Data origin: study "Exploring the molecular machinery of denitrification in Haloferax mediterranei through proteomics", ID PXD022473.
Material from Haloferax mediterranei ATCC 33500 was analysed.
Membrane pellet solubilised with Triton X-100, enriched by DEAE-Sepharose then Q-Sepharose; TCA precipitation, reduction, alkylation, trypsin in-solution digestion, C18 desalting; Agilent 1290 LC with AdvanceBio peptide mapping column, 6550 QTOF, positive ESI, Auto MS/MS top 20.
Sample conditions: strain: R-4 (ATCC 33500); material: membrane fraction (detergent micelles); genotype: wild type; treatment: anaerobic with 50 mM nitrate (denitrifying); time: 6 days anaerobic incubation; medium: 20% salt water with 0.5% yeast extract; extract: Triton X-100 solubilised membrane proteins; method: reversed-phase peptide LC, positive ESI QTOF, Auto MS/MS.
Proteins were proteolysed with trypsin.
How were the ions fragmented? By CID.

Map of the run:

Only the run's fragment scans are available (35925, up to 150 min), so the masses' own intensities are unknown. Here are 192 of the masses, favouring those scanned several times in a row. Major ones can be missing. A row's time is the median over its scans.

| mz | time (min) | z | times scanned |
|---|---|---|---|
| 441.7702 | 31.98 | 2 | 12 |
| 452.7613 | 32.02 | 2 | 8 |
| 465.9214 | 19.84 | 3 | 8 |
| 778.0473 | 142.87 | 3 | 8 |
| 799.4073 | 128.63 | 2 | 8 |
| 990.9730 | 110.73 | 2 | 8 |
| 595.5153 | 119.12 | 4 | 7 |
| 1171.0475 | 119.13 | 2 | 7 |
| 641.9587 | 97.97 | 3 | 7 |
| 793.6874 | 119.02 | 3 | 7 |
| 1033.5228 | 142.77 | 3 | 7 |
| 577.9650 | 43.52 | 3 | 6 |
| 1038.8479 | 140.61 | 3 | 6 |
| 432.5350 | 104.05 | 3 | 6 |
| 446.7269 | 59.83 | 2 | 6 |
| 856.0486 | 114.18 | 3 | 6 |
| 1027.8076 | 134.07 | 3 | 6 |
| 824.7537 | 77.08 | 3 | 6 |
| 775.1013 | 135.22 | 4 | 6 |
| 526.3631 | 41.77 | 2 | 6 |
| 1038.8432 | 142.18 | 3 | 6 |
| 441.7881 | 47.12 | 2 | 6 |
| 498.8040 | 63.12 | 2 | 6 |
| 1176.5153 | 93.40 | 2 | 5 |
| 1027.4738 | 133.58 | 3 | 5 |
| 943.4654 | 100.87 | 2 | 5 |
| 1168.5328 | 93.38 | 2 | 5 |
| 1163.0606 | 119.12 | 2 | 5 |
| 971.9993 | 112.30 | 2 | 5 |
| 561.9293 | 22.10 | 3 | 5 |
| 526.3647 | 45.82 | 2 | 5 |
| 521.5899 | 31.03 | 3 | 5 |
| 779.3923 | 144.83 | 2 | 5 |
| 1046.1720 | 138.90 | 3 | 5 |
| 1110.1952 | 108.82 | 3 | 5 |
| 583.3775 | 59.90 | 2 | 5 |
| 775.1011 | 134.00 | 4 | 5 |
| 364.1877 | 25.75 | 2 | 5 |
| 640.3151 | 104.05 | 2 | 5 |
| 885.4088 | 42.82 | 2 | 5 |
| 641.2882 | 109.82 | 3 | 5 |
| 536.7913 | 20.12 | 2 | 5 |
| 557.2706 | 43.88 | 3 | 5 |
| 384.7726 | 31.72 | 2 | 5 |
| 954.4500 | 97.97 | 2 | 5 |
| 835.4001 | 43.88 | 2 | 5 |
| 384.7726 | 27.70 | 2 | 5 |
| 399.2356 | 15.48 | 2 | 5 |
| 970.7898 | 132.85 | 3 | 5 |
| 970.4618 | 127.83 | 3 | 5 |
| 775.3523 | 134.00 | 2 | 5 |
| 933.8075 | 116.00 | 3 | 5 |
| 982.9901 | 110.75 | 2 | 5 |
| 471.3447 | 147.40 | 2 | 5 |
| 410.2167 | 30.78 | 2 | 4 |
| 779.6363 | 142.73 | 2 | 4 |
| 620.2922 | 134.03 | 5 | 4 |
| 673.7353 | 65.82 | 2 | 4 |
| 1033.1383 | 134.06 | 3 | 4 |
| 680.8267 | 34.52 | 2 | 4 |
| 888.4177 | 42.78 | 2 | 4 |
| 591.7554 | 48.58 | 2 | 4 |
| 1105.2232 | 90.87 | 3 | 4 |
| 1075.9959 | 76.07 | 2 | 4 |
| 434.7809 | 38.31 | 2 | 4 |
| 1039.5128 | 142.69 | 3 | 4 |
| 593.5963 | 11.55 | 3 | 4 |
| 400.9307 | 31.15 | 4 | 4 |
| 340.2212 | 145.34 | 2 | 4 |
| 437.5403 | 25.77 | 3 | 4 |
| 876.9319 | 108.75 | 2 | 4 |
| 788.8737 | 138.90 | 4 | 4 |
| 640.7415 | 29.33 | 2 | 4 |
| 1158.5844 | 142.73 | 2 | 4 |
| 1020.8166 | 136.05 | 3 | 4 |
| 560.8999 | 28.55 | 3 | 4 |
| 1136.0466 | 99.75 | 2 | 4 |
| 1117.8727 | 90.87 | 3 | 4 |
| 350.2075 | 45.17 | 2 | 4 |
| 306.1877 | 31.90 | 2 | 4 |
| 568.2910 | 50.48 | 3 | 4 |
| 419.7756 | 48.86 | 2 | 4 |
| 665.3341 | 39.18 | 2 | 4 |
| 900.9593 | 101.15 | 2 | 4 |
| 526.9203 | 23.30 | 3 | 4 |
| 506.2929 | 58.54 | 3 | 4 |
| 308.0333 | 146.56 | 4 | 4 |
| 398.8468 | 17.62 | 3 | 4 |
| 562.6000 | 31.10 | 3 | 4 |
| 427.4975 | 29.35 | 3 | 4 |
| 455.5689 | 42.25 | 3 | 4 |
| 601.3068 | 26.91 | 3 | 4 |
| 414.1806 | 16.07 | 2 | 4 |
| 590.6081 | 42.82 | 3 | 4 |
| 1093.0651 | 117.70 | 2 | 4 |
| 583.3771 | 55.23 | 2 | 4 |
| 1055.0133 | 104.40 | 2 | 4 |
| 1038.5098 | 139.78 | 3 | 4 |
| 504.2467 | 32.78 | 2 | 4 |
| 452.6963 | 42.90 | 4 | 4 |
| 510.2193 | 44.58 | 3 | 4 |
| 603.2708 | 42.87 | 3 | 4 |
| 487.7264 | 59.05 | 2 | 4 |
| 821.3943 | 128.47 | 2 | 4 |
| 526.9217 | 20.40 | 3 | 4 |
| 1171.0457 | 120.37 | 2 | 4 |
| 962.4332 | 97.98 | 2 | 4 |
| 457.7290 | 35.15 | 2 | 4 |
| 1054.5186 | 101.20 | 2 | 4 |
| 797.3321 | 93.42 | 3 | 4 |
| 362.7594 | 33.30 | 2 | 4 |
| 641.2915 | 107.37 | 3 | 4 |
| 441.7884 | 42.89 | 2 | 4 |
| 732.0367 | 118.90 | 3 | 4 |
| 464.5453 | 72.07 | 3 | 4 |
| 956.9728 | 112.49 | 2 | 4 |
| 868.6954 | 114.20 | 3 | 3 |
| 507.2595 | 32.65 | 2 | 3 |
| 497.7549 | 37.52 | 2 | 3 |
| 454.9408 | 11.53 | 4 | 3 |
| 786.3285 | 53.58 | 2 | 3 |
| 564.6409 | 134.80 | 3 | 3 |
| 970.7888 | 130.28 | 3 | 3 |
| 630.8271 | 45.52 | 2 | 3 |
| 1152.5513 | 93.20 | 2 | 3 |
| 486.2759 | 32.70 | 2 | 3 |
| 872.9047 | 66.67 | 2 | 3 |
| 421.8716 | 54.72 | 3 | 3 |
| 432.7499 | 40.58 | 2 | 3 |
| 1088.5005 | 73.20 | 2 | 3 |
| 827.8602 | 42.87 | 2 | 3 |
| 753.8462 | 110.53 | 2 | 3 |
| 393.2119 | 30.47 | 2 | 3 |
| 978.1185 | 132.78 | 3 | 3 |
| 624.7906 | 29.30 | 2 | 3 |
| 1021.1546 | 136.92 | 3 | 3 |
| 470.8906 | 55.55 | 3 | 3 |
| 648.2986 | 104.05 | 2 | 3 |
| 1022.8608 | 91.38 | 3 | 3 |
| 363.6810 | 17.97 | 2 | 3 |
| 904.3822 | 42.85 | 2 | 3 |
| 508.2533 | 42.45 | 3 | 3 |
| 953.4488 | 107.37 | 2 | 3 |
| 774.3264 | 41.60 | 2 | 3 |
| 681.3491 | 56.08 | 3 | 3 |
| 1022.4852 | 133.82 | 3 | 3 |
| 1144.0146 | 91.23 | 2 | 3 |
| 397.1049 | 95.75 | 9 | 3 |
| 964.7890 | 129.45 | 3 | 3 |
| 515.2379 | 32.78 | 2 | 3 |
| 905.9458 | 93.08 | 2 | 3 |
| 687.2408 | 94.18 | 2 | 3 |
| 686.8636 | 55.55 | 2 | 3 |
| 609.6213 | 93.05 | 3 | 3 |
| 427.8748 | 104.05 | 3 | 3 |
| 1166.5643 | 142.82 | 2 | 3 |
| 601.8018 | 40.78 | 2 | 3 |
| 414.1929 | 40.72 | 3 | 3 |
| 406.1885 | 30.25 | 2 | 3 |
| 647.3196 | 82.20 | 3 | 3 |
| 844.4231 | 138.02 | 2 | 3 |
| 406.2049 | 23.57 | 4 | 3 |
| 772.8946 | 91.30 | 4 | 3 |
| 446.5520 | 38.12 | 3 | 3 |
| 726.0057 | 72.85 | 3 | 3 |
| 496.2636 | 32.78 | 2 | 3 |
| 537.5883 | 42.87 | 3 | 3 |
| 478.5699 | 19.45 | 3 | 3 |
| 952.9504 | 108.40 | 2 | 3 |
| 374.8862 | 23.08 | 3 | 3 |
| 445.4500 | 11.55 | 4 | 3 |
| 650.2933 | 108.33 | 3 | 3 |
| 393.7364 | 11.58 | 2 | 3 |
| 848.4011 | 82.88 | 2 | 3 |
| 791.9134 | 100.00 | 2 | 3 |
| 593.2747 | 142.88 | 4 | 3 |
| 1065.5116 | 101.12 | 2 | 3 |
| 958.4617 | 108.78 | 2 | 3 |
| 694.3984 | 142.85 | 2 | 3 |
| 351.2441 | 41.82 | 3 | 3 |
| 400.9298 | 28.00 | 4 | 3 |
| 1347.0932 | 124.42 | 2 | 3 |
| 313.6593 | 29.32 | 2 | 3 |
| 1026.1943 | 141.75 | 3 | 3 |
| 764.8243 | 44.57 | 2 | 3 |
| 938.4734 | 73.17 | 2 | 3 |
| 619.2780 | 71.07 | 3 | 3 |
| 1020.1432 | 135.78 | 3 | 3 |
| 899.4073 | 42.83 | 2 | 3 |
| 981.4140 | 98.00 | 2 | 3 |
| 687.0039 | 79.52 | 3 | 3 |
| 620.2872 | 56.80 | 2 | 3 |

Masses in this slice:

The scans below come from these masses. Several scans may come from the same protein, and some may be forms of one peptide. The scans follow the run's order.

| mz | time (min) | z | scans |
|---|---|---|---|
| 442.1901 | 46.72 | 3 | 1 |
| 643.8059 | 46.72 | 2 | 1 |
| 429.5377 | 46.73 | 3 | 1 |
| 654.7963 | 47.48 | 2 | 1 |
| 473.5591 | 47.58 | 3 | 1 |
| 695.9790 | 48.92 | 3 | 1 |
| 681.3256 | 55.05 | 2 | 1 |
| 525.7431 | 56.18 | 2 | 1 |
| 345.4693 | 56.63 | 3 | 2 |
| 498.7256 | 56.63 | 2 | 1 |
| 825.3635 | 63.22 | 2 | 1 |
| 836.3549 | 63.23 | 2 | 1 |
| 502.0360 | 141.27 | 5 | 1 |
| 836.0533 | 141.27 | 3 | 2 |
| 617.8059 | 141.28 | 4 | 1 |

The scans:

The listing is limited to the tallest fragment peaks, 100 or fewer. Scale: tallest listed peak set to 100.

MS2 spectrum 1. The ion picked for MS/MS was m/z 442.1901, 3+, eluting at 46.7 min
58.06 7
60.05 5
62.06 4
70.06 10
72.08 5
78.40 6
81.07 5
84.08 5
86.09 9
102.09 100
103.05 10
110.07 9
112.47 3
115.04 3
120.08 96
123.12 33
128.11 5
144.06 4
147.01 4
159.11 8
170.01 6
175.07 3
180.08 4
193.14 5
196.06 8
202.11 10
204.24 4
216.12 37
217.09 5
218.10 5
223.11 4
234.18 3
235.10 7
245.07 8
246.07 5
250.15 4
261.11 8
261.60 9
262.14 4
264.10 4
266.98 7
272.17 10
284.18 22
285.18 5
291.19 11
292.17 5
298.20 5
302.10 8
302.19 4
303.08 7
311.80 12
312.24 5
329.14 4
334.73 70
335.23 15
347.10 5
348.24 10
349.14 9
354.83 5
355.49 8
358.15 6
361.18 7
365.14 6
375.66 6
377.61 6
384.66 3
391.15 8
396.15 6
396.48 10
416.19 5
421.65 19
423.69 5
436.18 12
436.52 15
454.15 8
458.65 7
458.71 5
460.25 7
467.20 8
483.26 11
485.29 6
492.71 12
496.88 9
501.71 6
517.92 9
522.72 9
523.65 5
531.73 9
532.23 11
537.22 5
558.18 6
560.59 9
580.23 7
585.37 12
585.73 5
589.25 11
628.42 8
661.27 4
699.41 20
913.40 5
Peaks accounted for: none made
What it could be: not identified

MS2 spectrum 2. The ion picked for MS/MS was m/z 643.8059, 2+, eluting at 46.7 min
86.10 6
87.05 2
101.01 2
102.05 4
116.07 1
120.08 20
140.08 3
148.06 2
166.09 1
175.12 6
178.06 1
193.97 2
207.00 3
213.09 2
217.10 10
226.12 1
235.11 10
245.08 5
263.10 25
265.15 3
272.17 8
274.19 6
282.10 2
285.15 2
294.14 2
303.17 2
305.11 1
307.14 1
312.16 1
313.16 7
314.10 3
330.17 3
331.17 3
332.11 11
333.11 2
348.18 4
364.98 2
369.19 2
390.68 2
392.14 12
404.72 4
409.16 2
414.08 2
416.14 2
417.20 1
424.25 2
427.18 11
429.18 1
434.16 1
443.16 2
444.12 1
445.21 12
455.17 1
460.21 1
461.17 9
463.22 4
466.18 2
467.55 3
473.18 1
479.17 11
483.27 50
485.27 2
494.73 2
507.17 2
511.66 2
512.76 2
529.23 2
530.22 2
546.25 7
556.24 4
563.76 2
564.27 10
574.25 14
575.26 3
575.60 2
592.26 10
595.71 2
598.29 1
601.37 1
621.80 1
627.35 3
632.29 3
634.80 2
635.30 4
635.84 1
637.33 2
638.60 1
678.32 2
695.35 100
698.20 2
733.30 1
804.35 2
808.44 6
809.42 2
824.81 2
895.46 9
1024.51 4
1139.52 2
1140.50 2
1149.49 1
Peaks accounted for:
y1 +R 175.12
y2 +P 272.17
y4 +PN 483.27
y5 +D 598.29
y6 +P 695.35
y6++ 348.18
y7 +L 808.44
y7++ 404.72
y8 +S 895.46
y9 +E 1024.51
y9++ 512.76
y10 +D 1139.52
b2 +FD 263.10
b3 +E 392.14
b4 +S 479.17
b5 +L 592.26
b7 +PD 804.35
y3-NH3 369.19
y6-NH3 678.32
b4-H2O 461.17
b5-H2O 574.25
a2 235.11
a5 564.27
p-H2O++ 634.80
p-NH3++ 635.30
internal-PD 213.09
internal-DE 245.08
internal-DES-H2O 314.10
internal-DES 332.11
immonium L/I 86.10
immonium N 87.05
immonium F 120.08
What it could be:
#1 FDESLPDPNPR (99%)
Source protein: Respiratory nitrate reductase subunit alpha (narG, I3R9M9)

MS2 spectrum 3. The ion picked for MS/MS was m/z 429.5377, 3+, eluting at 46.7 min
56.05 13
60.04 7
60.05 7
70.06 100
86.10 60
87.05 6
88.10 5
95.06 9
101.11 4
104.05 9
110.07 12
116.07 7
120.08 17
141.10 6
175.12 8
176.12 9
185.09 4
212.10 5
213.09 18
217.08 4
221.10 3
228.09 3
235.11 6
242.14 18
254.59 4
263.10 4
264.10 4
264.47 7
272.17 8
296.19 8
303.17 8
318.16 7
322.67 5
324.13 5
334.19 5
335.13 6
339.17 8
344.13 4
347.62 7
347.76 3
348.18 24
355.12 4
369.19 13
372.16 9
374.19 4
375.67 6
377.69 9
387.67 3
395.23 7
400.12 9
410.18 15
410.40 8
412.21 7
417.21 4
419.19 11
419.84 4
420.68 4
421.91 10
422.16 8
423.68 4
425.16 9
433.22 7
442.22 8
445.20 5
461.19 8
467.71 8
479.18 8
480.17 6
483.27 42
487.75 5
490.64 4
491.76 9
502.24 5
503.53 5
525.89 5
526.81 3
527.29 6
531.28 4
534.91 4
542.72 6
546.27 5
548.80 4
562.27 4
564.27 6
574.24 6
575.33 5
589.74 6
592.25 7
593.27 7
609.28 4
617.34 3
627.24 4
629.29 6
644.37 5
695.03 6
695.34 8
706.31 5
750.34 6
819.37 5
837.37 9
The same neutral mass as scan 2, in a different charge state and at about the same time. Recurring here: that scan's b2, b4, b5, y1, y2, y4, y6 and y6++.
Peaks accounted for:
y1 +R 175.12
y2 +P 272.17
y4 +PN 483.27
y4++ 242.14
y6 +PD 695.34
y6++ 348.18
b2 +FD 263.10
b4 +ES 479.18
b5 +L 592.25
y3-NH3 369.19
y6-H2O++ 339.17
b5-H2O 574.24
a2 235.11
immonium P 70.06
immonium L/I 86.10
immonium N 87.05
immonium F 120.08
What it could be:
#1 FDESLPDPNPR (95%)
Source protein: Respiratory nitrate reductase subunit alpha (narG, I3R9M9)

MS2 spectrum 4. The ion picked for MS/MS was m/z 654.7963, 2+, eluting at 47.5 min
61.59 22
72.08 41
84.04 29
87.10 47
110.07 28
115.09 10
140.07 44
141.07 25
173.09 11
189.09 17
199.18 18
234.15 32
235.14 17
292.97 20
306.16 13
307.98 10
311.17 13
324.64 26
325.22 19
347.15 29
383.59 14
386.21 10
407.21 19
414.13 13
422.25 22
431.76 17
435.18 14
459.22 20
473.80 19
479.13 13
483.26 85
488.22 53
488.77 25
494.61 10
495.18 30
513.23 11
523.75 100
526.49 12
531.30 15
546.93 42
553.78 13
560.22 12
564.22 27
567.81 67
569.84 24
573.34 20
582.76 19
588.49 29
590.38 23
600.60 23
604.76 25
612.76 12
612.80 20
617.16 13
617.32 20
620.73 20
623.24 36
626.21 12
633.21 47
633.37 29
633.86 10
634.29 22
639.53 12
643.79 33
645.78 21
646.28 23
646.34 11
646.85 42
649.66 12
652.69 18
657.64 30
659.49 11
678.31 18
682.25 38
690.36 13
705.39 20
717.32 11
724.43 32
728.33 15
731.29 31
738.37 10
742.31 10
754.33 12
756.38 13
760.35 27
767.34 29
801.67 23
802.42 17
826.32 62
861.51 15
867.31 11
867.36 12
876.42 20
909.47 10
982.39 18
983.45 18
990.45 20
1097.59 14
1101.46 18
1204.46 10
Peaks accounted for: none made
What it could be: unknown

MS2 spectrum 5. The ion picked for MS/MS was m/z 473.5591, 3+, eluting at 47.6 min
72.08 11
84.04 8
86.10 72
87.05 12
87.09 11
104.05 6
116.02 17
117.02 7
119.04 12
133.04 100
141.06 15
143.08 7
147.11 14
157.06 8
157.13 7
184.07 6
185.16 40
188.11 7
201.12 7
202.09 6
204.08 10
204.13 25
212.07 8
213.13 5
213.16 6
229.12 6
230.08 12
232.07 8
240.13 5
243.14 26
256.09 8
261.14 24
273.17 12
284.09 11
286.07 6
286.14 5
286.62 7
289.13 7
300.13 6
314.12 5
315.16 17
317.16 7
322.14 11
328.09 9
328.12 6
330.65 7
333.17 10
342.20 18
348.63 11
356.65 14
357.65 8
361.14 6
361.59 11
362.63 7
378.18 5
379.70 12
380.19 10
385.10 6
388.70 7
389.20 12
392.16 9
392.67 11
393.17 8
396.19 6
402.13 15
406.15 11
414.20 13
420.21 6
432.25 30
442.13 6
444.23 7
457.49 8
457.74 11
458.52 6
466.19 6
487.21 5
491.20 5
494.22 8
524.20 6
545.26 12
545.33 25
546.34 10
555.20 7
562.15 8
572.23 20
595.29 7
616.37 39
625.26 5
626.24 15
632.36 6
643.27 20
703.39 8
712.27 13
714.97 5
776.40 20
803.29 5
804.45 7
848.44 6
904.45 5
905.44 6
Peaks accounted for:
y1 +K 147.11
y2 +G 204.13
y3 +E 333.17
y4 +V 432.25
y5 +I 545.33
y5++ 273.17
y6 +A 616.37
y7 +C(+57.02) 776.40
y7++ 388.70
y9 +GA 904.45
y12++ +DGL 595.29
b2 +ND 230.08
b4 +DG 402.13
b6 +LG 572.23
b7 +A 643.27
b8 +C(+57.02) 803.29
y3-H2O 315.16
y7-H2O++ 379.70
y7-NH3++ 380.19
b2-H2O 212.07
b4-NH3 385.10
b6-NH3 555.20
b7-H2O 625.26
b7-NH3 626.24
internal-IVE 342.20
immonium V 72.08
immonium L/I 86.10
immonium C(cam) 133.04
What it could be:
#1 NDDGLGAC(+57.02)AIVEGK (99%)
Source protein: High potential iron-sulfur proteins family profile domain-containing protein (HFX_6278, I3RAZ0)

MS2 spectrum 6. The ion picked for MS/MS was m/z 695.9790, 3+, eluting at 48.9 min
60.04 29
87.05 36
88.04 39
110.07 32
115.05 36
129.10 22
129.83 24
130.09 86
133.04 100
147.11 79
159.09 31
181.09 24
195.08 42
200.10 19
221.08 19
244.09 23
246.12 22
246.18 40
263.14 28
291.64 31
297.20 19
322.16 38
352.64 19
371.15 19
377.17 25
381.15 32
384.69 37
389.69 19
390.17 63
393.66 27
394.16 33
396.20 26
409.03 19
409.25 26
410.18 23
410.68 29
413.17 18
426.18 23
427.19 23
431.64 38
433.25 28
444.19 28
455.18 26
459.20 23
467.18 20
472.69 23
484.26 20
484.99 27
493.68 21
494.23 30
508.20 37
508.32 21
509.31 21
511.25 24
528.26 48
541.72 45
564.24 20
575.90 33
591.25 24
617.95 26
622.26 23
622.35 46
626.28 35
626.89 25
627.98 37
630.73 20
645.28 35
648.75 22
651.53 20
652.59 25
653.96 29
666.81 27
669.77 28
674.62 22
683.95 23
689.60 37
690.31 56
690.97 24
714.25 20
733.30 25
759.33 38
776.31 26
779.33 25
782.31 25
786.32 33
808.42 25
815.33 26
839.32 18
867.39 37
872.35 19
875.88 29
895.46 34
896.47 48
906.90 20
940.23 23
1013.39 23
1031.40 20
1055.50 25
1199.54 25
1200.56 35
Peaks accounted for:
y1 +K 147.11
y2 +V 246.18
y3 +Y 409.25
y5 +NV 622.35
y6 +W 808.42
y7 +S 895.46
y8 +C(+57.02) 1055.50
y8++ 528.26
y10 +GS 1199.54
b4 413.17
b6 +VN 626.28
b7 +C(+57.02) 786.32
b7++ 393.66
b8++ +T 444.19
b9++ +G 472.69
b10 +S 1031.40
b15++ 839.32
y1-H2O 129.10
y1-NH3 130.09
y6-NH3++ 396.20
y13-NH3++ 779.33
y15-NH3++ 872.35
b5-H2O 494.23
b10-H2O 1013.39
b12-H2O++ 630.73
p-NH3+++ 690.31
immonium N 87.05
immonium H 110.07
immonium C(cam) 133.04
immonium W 159.09
What it could be:
#1 STHSVNC(+57.02)TGSC(+57.02)SWNVYVK (99%)
Source protein: Respiratory nitrate reductase subunit alpha (narG, I3R9M9)

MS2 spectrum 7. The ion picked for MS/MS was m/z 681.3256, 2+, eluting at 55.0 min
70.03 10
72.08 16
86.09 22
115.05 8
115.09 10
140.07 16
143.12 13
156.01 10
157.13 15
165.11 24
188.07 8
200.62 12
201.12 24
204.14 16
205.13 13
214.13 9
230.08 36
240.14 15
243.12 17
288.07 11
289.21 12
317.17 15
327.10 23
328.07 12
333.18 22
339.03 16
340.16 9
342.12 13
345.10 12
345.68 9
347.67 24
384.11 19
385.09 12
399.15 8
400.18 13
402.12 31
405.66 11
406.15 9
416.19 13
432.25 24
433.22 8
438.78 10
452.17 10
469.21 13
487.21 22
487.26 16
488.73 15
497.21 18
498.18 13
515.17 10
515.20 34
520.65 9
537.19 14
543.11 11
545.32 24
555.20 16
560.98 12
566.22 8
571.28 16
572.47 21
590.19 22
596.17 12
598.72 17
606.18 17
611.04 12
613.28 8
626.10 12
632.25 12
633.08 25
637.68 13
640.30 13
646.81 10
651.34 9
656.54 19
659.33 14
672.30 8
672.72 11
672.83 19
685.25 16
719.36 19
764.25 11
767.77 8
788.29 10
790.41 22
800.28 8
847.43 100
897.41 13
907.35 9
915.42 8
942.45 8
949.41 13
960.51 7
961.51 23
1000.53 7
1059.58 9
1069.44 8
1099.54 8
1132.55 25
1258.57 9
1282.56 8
Relative to scan 5, this peptide measures about 57.02 Da lighter. Shared peaks include that scan's b2, b4, y3, y4 and y5. Shifted by that mass: that scan's b6 to 515.20 (b5 here), y9 to 847.43.
Peaks accounted for:
y3 +EGK 333.18
y4 +V 432.25
y5 +I 545.32
y7 +CA 719.36
y8 +A 790.41
y9 +G 847.43
y10 +L 960.51
y12 +DG 1132.55
b2 +ND 230.08
b3 +D 345.10
b4 +G 402.12
b5 +L 515.20
b3-H2O 327.10
b3-NH3 328.07
b4-H2O 384.11
b4-NH3 385.09
b5-NH3 498.18
b6-NH3 555.20
b9-NH3 800.28
a5 487.21
p-H2O++ 672.30
immonium V 72.08
immonium L/I 86.09
What it could be:
#1 NDDGLGACAIVEGK (99%)
Source protein: High potential iron-sulfur proteins family profile domain-containing protein (HFX_6278, I3RAZ0)

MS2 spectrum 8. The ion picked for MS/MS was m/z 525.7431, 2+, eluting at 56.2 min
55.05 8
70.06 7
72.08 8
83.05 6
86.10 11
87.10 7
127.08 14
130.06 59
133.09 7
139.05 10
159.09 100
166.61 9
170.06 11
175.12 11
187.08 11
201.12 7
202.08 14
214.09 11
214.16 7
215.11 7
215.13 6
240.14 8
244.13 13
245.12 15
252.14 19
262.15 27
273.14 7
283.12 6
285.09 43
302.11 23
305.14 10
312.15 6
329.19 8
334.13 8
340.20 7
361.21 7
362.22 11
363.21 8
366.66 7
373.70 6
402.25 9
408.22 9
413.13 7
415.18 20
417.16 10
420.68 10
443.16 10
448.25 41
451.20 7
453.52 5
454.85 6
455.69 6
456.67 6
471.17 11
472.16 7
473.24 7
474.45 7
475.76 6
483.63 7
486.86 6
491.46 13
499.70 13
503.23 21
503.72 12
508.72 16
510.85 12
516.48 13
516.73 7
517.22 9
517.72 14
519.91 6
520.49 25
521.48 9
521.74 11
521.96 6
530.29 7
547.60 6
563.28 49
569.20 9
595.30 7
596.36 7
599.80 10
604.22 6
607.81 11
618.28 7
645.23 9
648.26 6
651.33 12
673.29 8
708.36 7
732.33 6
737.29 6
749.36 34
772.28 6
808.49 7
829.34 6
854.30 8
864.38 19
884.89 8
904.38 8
Peaks accounted for:
y1 +R 175.12
y2 +S 262.15
y3 +V 361.21
y4 +S 448.25
y5 +D 563.28
y6 +W 749.36
y7 +D 864.38
b2 +WD 302.11
y2-NH3 245.12
y5-H2O++ 273.14
y6-NH3 732.33
y6-NH3++ 366.66
p-H2O++ 516.73
p-NH3++ 517.22
immonium V 72.08
immonium W 159.09
What it could be:
#1 WDWDSVSR (90%)
Source protein: Respiratory nitrate reductase subunit alpha (narG, I3R9M9)

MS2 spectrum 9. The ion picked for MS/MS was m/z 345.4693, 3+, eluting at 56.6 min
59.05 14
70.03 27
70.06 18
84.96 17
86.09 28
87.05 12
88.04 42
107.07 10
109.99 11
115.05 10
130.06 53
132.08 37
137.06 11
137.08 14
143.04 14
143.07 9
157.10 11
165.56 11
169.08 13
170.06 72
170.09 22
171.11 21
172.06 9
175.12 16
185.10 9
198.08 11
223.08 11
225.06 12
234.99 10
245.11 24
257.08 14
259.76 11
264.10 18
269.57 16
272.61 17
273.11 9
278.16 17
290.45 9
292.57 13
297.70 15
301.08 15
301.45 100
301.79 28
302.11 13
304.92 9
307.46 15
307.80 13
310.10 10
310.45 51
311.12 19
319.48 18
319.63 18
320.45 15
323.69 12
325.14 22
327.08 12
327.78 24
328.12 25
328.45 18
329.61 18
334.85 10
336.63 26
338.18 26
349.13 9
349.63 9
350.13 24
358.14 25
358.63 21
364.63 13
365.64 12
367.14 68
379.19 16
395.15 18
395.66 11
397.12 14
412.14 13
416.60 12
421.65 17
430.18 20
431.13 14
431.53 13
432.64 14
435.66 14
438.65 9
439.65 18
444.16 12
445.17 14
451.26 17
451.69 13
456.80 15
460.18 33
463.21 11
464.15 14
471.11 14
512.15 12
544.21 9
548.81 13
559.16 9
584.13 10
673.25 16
Peaks accounted for:
y1 +R 175.12
y2 +Y 338.18
y3 +L 451.26
y5++ +E(+37.95)D 367.14
y6++ +W 460.18
b2 +DW 302.11
b4 +E(+37.95)D 584.13
y5-H2O++ 358.14
y5-NH3++ 358.63
a1 88.04
immonium L/I 86.09
What it could be:
#1 DWEDLYR with a calcium ion in place of two protons (+37.947 Da) (unlocalised) (90%)
Source protein: Respiratory nitrate reductase subunit alpha (narG, I3R9M9)

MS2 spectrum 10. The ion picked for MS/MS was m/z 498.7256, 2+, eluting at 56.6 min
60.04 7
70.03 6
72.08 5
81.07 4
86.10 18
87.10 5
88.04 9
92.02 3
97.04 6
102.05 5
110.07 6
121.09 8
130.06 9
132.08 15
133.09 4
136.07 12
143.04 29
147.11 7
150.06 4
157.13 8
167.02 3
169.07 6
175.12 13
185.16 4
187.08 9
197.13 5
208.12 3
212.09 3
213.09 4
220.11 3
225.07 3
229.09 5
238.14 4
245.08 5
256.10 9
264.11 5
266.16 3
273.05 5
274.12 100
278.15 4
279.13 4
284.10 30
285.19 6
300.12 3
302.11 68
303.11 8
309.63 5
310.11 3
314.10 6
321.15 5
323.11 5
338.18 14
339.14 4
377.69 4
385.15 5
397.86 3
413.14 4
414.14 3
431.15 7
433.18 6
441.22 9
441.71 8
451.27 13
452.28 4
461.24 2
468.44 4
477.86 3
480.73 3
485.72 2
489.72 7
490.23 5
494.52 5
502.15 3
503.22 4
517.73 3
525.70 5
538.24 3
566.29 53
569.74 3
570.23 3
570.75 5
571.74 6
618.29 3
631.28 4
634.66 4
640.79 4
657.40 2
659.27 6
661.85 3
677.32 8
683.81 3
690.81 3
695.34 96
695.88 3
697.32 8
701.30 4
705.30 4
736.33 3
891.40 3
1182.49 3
Against scan 9, the neutral mass is about 37.95 Da lighter. Shared peaks include that scan's b2, y1, y2 and y3. Moved by the same mass, divided by the ion's charge: that scan's y6++ to 441.22.
Peaks accounted for:
y1 +R 175.12
y2 +Y 338.18
y3 +L 451.27
y4 +D 566.29
y5 +E 695.34
y6++ +W 441.22
b2 +DW 302.11
b3 +E 431.15
b5 +DL 659.27
y2-NH3 321.15
y5-H2O 677.32
b2-H2O 284.10
b3-H2O 413.14
a1 88.04
a2 274.12
p-H2O++ 489.72
internal-ED 245.08
immonium L/I 86.10
immonium E 102.05
immonium L/I isotope 87.10
What it could be:
#1 DWEDLYR (99%)
Source protein: Respiratory nitrate reductase subunit alpha (narG, I3R9M9)

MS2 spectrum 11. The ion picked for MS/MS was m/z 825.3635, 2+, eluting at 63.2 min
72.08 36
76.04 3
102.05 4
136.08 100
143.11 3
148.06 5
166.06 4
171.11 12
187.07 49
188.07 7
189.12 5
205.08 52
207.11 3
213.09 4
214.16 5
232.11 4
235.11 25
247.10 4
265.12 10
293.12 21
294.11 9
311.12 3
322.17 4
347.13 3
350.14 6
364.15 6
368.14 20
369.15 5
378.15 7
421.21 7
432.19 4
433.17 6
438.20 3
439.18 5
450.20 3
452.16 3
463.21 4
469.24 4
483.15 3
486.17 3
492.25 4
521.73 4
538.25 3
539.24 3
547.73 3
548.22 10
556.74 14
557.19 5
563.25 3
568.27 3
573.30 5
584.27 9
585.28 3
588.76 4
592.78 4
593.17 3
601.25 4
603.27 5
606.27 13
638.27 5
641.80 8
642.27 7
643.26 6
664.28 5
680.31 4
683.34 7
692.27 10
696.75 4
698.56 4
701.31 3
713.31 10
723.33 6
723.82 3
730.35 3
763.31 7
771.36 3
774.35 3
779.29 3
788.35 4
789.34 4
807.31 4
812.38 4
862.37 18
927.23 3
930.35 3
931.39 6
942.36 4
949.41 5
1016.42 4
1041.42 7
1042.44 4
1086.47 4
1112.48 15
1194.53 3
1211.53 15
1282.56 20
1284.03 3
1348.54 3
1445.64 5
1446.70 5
Peaks accounted for:
y1 +G 76.04
y2 +E 205.08
y3 +Y 368.14
y4 +A 439.18
y5 +V 538.25
y6 +Y 701.31
y7 +S 788.35
b2 +VA 171.11
b7 763.31
b8 +V 862.37
b9 +S 949.41
b10 +Y 1112.48
b11 +V 1211.53
b12 +A 1282.56
b13 +Y 1445.64
y2-H2O 187.07
y3-H2O 350.14
b9-H2O 931.39
internal-PD 213.09
internal-C(+57.02)VS 347.13
internal-AYE 364.15
internal-PDGYC(+57.02)V 692.27
immonium V 72.08
immonium E 102.05
immonium Y 136.08
What it could be:
#1 VAPDGYC(+57.02)VSYVAYEG (99%)
Source protein: High potential iron-sulfur proteins family profile domain-containing protein (HFX_6278, I3RAZ0)

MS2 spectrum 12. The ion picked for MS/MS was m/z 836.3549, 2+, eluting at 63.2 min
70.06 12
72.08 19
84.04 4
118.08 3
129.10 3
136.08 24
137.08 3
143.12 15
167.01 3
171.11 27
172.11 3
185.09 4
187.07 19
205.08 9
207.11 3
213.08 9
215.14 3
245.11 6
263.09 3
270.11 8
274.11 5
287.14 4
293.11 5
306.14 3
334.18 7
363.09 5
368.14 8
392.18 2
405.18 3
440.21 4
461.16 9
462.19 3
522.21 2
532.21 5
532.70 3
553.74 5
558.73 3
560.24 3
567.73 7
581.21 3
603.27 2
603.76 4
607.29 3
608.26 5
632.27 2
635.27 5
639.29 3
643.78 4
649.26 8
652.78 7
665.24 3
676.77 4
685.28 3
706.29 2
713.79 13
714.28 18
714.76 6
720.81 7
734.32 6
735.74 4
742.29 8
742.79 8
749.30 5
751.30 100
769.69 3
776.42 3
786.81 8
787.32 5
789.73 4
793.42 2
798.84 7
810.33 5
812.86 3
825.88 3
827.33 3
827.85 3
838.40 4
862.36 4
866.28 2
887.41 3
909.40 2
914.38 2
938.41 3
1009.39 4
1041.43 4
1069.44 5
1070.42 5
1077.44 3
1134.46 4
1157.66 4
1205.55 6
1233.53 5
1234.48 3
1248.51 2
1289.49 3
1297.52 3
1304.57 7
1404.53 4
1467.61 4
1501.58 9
Peaks accounted for: none made
What it could be: unknown

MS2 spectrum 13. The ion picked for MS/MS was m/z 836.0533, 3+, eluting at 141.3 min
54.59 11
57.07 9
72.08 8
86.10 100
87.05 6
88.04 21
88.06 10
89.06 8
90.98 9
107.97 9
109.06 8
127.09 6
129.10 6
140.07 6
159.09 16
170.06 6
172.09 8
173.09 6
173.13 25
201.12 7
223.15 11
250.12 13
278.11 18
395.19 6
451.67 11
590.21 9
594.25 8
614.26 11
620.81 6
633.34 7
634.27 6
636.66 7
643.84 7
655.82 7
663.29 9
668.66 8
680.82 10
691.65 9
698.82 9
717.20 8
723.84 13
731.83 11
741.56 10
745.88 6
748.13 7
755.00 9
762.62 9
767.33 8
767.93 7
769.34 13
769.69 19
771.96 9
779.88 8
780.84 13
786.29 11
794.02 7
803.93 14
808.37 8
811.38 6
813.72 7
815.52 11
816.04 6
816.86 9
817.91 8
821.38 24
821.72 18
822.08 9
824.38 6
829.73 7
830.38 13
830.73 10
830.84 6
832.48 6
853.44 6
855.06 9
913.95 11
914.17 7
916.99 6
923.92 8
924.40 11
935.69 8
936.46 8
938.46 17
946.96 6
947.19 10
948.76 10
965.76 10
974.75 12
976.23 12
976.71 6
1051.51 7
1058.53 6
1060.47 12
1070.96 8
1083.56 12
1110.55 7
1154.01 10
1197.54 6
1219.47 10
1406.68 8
Peaks accounted for:
y10 1110.55
y12++ +AE 655.82
y17++ 938.46
y19++ +DE 1060.47
y20+++ +W 769.34
b2 +IS 201.12
b13++ 767.33
b14++ +V 816.86
b16++ +VD 923.92
y13-NH3 1406.68
a2 173.13
p-NH3+++ 830.38
immonium V 72.08
immonium L/I 86.10
immonium D 88.04
immonium W 159.09
What it could be:
#1 ISWDEALTEIAEHVVDEVEAGR with a calcium ion in place of two protons (+37.947 Da); the site is not settled (25%)
#2 other (75%)
Source protein: Respiratory nitrate reductase subunit alpha (narG, I3R9M9), if the peptide is right

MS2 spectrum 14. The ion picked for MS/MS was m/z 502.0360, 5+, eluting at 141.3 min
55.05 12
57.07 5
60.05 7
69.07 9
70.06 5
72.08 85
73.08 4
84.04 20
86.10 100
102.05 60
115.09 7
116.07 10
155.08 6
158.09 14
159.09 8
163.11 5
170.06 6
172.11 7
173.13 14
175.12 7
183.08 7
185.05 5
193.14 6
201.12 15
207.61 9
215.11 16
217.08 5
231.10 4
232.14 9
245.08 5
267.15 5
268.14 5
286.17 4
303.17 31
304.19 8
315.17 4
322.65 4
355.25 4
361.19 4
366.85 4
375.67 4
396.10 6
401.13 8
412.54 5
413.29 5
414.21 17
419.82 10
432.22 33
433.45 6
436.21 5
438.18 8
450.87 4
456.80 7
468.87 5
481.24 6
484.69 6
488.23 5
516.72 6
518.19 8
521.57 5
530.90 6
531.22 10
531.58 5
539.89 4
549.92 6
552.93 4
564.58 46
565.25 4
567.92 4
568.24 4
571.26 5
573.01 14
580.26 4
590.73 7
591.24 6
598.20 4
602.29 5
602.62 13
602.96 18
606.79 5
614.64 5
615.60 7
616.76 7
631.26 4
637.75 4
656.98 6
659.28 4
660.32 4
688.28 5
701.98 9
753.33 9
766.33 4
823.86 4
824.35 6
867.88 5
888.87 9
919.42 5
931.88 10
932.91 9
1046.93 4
Peaks accounted for:
y1 +R 175.12
y3 +AG 303.17
y4 +E 432.22
y6 +EV 660.32
y14+++ 530.90
y15+++ +T 564.58
y16+++ +L 602.29
b2 +IS 201.12
b5 +WDE 631.26
y1-NH3 158.09
y2-NH3 215.11
y4-H2O 414.21
y4-H2O++ 207.61
a2 173.13
internal-TE 231.10
internal-SWDE 518.19
immonium V 72.08
immonium E-H2O 84.04
immonium L/I 86.10
immonium E 102.05
immonium W 159.09
immonium V isotope 73.08
What it could be:
#1 ISWDEALTEIAEHVVDEVEAGR + a calcium ion in place of two protons (+37.947 Da) (site open) (40%)
#2 other (60%)
Source protein: Respiratory nitrate reductase subunit alpha (narG, I3R9M9), if the peptide is right

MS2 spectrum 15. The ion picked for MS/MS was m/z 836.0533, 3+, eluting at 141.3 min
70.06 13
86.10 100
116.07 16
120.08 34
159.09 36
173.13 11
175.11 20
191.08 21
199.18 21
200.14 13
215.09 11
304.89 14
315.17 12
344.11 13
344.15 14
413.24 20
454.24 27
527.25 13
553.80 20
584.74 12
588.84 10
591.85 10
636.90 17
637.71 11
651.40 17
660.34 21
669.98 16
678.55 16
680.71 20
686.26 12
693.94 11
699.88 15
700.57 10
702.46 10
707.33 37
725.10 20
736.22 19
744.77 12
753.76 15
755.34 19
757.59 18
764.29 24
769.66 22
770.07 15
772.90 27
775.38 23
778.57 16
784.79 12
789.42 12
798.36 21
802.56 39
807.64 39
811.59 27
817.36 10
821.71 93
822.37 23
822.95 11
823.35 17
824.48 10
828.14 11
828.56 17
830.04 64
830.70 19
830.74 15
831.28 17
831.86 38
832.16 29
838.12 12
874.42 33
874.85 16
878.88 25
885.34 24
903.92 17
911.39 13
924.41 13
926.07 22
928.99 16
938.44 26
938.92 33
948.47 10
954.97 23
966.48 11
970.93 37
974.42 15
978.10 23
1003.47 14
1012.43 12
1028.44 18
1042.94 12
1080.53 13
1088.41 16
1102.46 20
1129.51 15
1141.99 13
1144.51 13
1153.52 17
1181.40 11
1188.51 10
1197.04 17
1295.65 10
Peaks accounted for:
y6 660.34
y8 +VD 874.42
y17++ 938.44
y20++ +WDE 1153.52
y21++ +S 1197.04
y20-H2O++ 1144.51
y21-NH3++ 1188.51
a2 173.13
p-H2O+++ 830.04
immonium L/I 86.10
immonium W 159.09
What it could be:
#1 ISWDEALTEIAEHVVDEVEAGR + a calcium ion in place of two protons (+37.947 Da) (site open) (30%)
#2 other (70%)
Source protein: Respiratory nitrate reductase subunit alpha (narG, I3R9M9), if the peptide is right

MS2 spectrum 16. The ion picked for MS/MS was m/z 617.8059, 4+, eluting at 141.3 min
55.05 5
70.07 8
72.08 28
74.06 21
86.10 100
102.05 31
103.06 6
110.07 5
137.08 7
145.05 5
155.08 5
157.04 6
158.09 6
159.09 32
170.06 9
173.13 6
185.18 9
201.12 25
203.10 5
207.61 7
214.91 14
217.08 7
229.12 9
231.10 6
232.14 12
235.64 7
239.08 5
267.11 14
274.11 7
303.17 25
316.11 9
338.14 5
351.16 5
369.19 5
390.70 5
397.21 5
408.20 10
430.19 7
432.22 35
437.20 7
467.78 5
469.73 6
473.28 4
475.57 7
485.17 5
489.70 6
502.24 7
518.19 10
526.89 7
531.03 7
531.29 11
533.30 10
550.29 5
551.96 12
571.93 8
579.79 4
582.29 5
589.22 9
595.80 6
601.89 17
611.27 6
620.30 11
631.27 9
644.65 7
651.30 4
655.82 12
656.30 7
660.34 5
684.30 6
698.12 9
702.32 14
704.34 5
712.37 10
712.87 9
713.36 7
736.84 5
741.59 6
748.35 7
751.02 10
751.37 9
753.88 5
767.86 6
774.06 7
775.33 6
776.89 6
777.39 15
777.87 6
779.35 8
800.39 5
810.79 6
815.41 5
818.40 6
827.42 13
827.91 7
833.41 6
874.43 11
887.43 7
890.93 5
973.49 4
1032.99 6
Peaks accounted for:
y2 +GR 232.14
y3 +A 303.17
y4 +E 432.22
y5 +V 531.29
y6 +E 660.34
y8 +VD 874.43
y9 +V 973.49
y11++ +EH 620.30
y12++ +A 655.82
y13++ +I 712.37
y14++ +E 776.89
y15++ +T 827.42
b2 +IS 201.12
b4 +WD 502.24
b5 +E 631.27
b6 +A 702.32
b7 +L 815.41
b13++ 748.35
y1-NH3 158.09
y4-H2O++ 207.61
y15-H2O++ 818.40
y19-NH3++ 1032.99
b3-H2O 369.19
b6-H2O 684.30
a2 173.13
internal-TE-CO 203.10
internal-EV 229.12
internal-TE 231.10
internal-EH 267.11
internal-DEA 316.11
internal-SWDE 518.19
immonium V 72.08
immonium T 74.06
immonium L/I 86.10
immonium H 110.07
immonium W 159.09
What it could be:
#1 ISWDEALTEIAEHVVDEVEAGR (99%)
Source protein: Respiratory nitrate reductase subunit alpha (narG, I3R9M9)

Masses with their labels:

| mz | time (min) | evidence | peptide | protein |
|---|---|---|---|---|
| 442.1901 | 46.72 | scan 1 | unknown | - |
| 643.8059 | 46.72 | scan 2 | FDESLPDPNPR | narG |
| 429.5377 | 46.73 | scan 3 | FDESLPDPNPR | narG |
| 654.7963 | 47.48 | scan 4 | unknown | - |
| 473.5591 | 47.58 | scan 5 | NDDGLGAC(+57.02)AIVEGK | High potential iron-sulfur proteins family profile domain-containing protein (I3RAZ0) |
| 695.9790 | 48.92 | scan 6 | STHSVNC(+57.02)TGSC(+57.02)SWNVYVK | narG |
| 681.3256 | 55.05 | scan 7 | NDDGLGACAIVEGK | High potential iron-sulfur proteins family profile domain-containing protein (I3RAZ0) |
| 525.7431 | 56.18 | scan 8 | WDWDSVSR | narG |
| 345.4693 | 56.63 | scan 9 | DWEDLYR plus a calcium ion in place of two protons (+37.947 Da), site not determined | narG |
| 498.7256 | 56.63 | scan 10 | DWEDLYR | narG |
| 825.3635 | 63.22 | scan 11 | VAPDGYC(+57.02)VSYVAYEG | High potential iron-sulfur proteins family profile domain-containing protein (I3RAZ0) |
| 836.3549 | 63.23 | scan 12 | unknown | - |
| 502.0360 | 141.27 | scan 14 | ISWDEALTEIAEHVVDEVEAGR + a calcium ion in place of two protons (+37.947 Da) (site open) (only a guess) | narG, if the peptide is right |
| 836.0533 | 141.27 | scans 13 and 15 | ISWDEALTEIAEHVVDEVEAGR and a calcium ion in place of two protons (+37.947 Da), position not fixed by the fragments (only a guess) | narG, if the peptide is right |
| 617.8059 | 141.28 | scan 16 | ISWDEALTEIAEHVVDEVEAGR | narG |

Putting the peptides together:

- Scans 2, 3, 6, 8, 9, 10 and 16: 5 peptides of Respiratory nitrate reductase subunit alpha (narG, I3R9M9). These scans cover residues 91-97, 100-125, 141-151 and 187-208 of its 984 residues. Scans 13, 14 and 15 may belong here too.
- Scans 5, 7 and 11: 2 peptides of High potential iron-sulfur proteins family profile domain-containing protein (HFX_6278, I3RAZ0). These scans cover residues 99-127 of its 127 residues.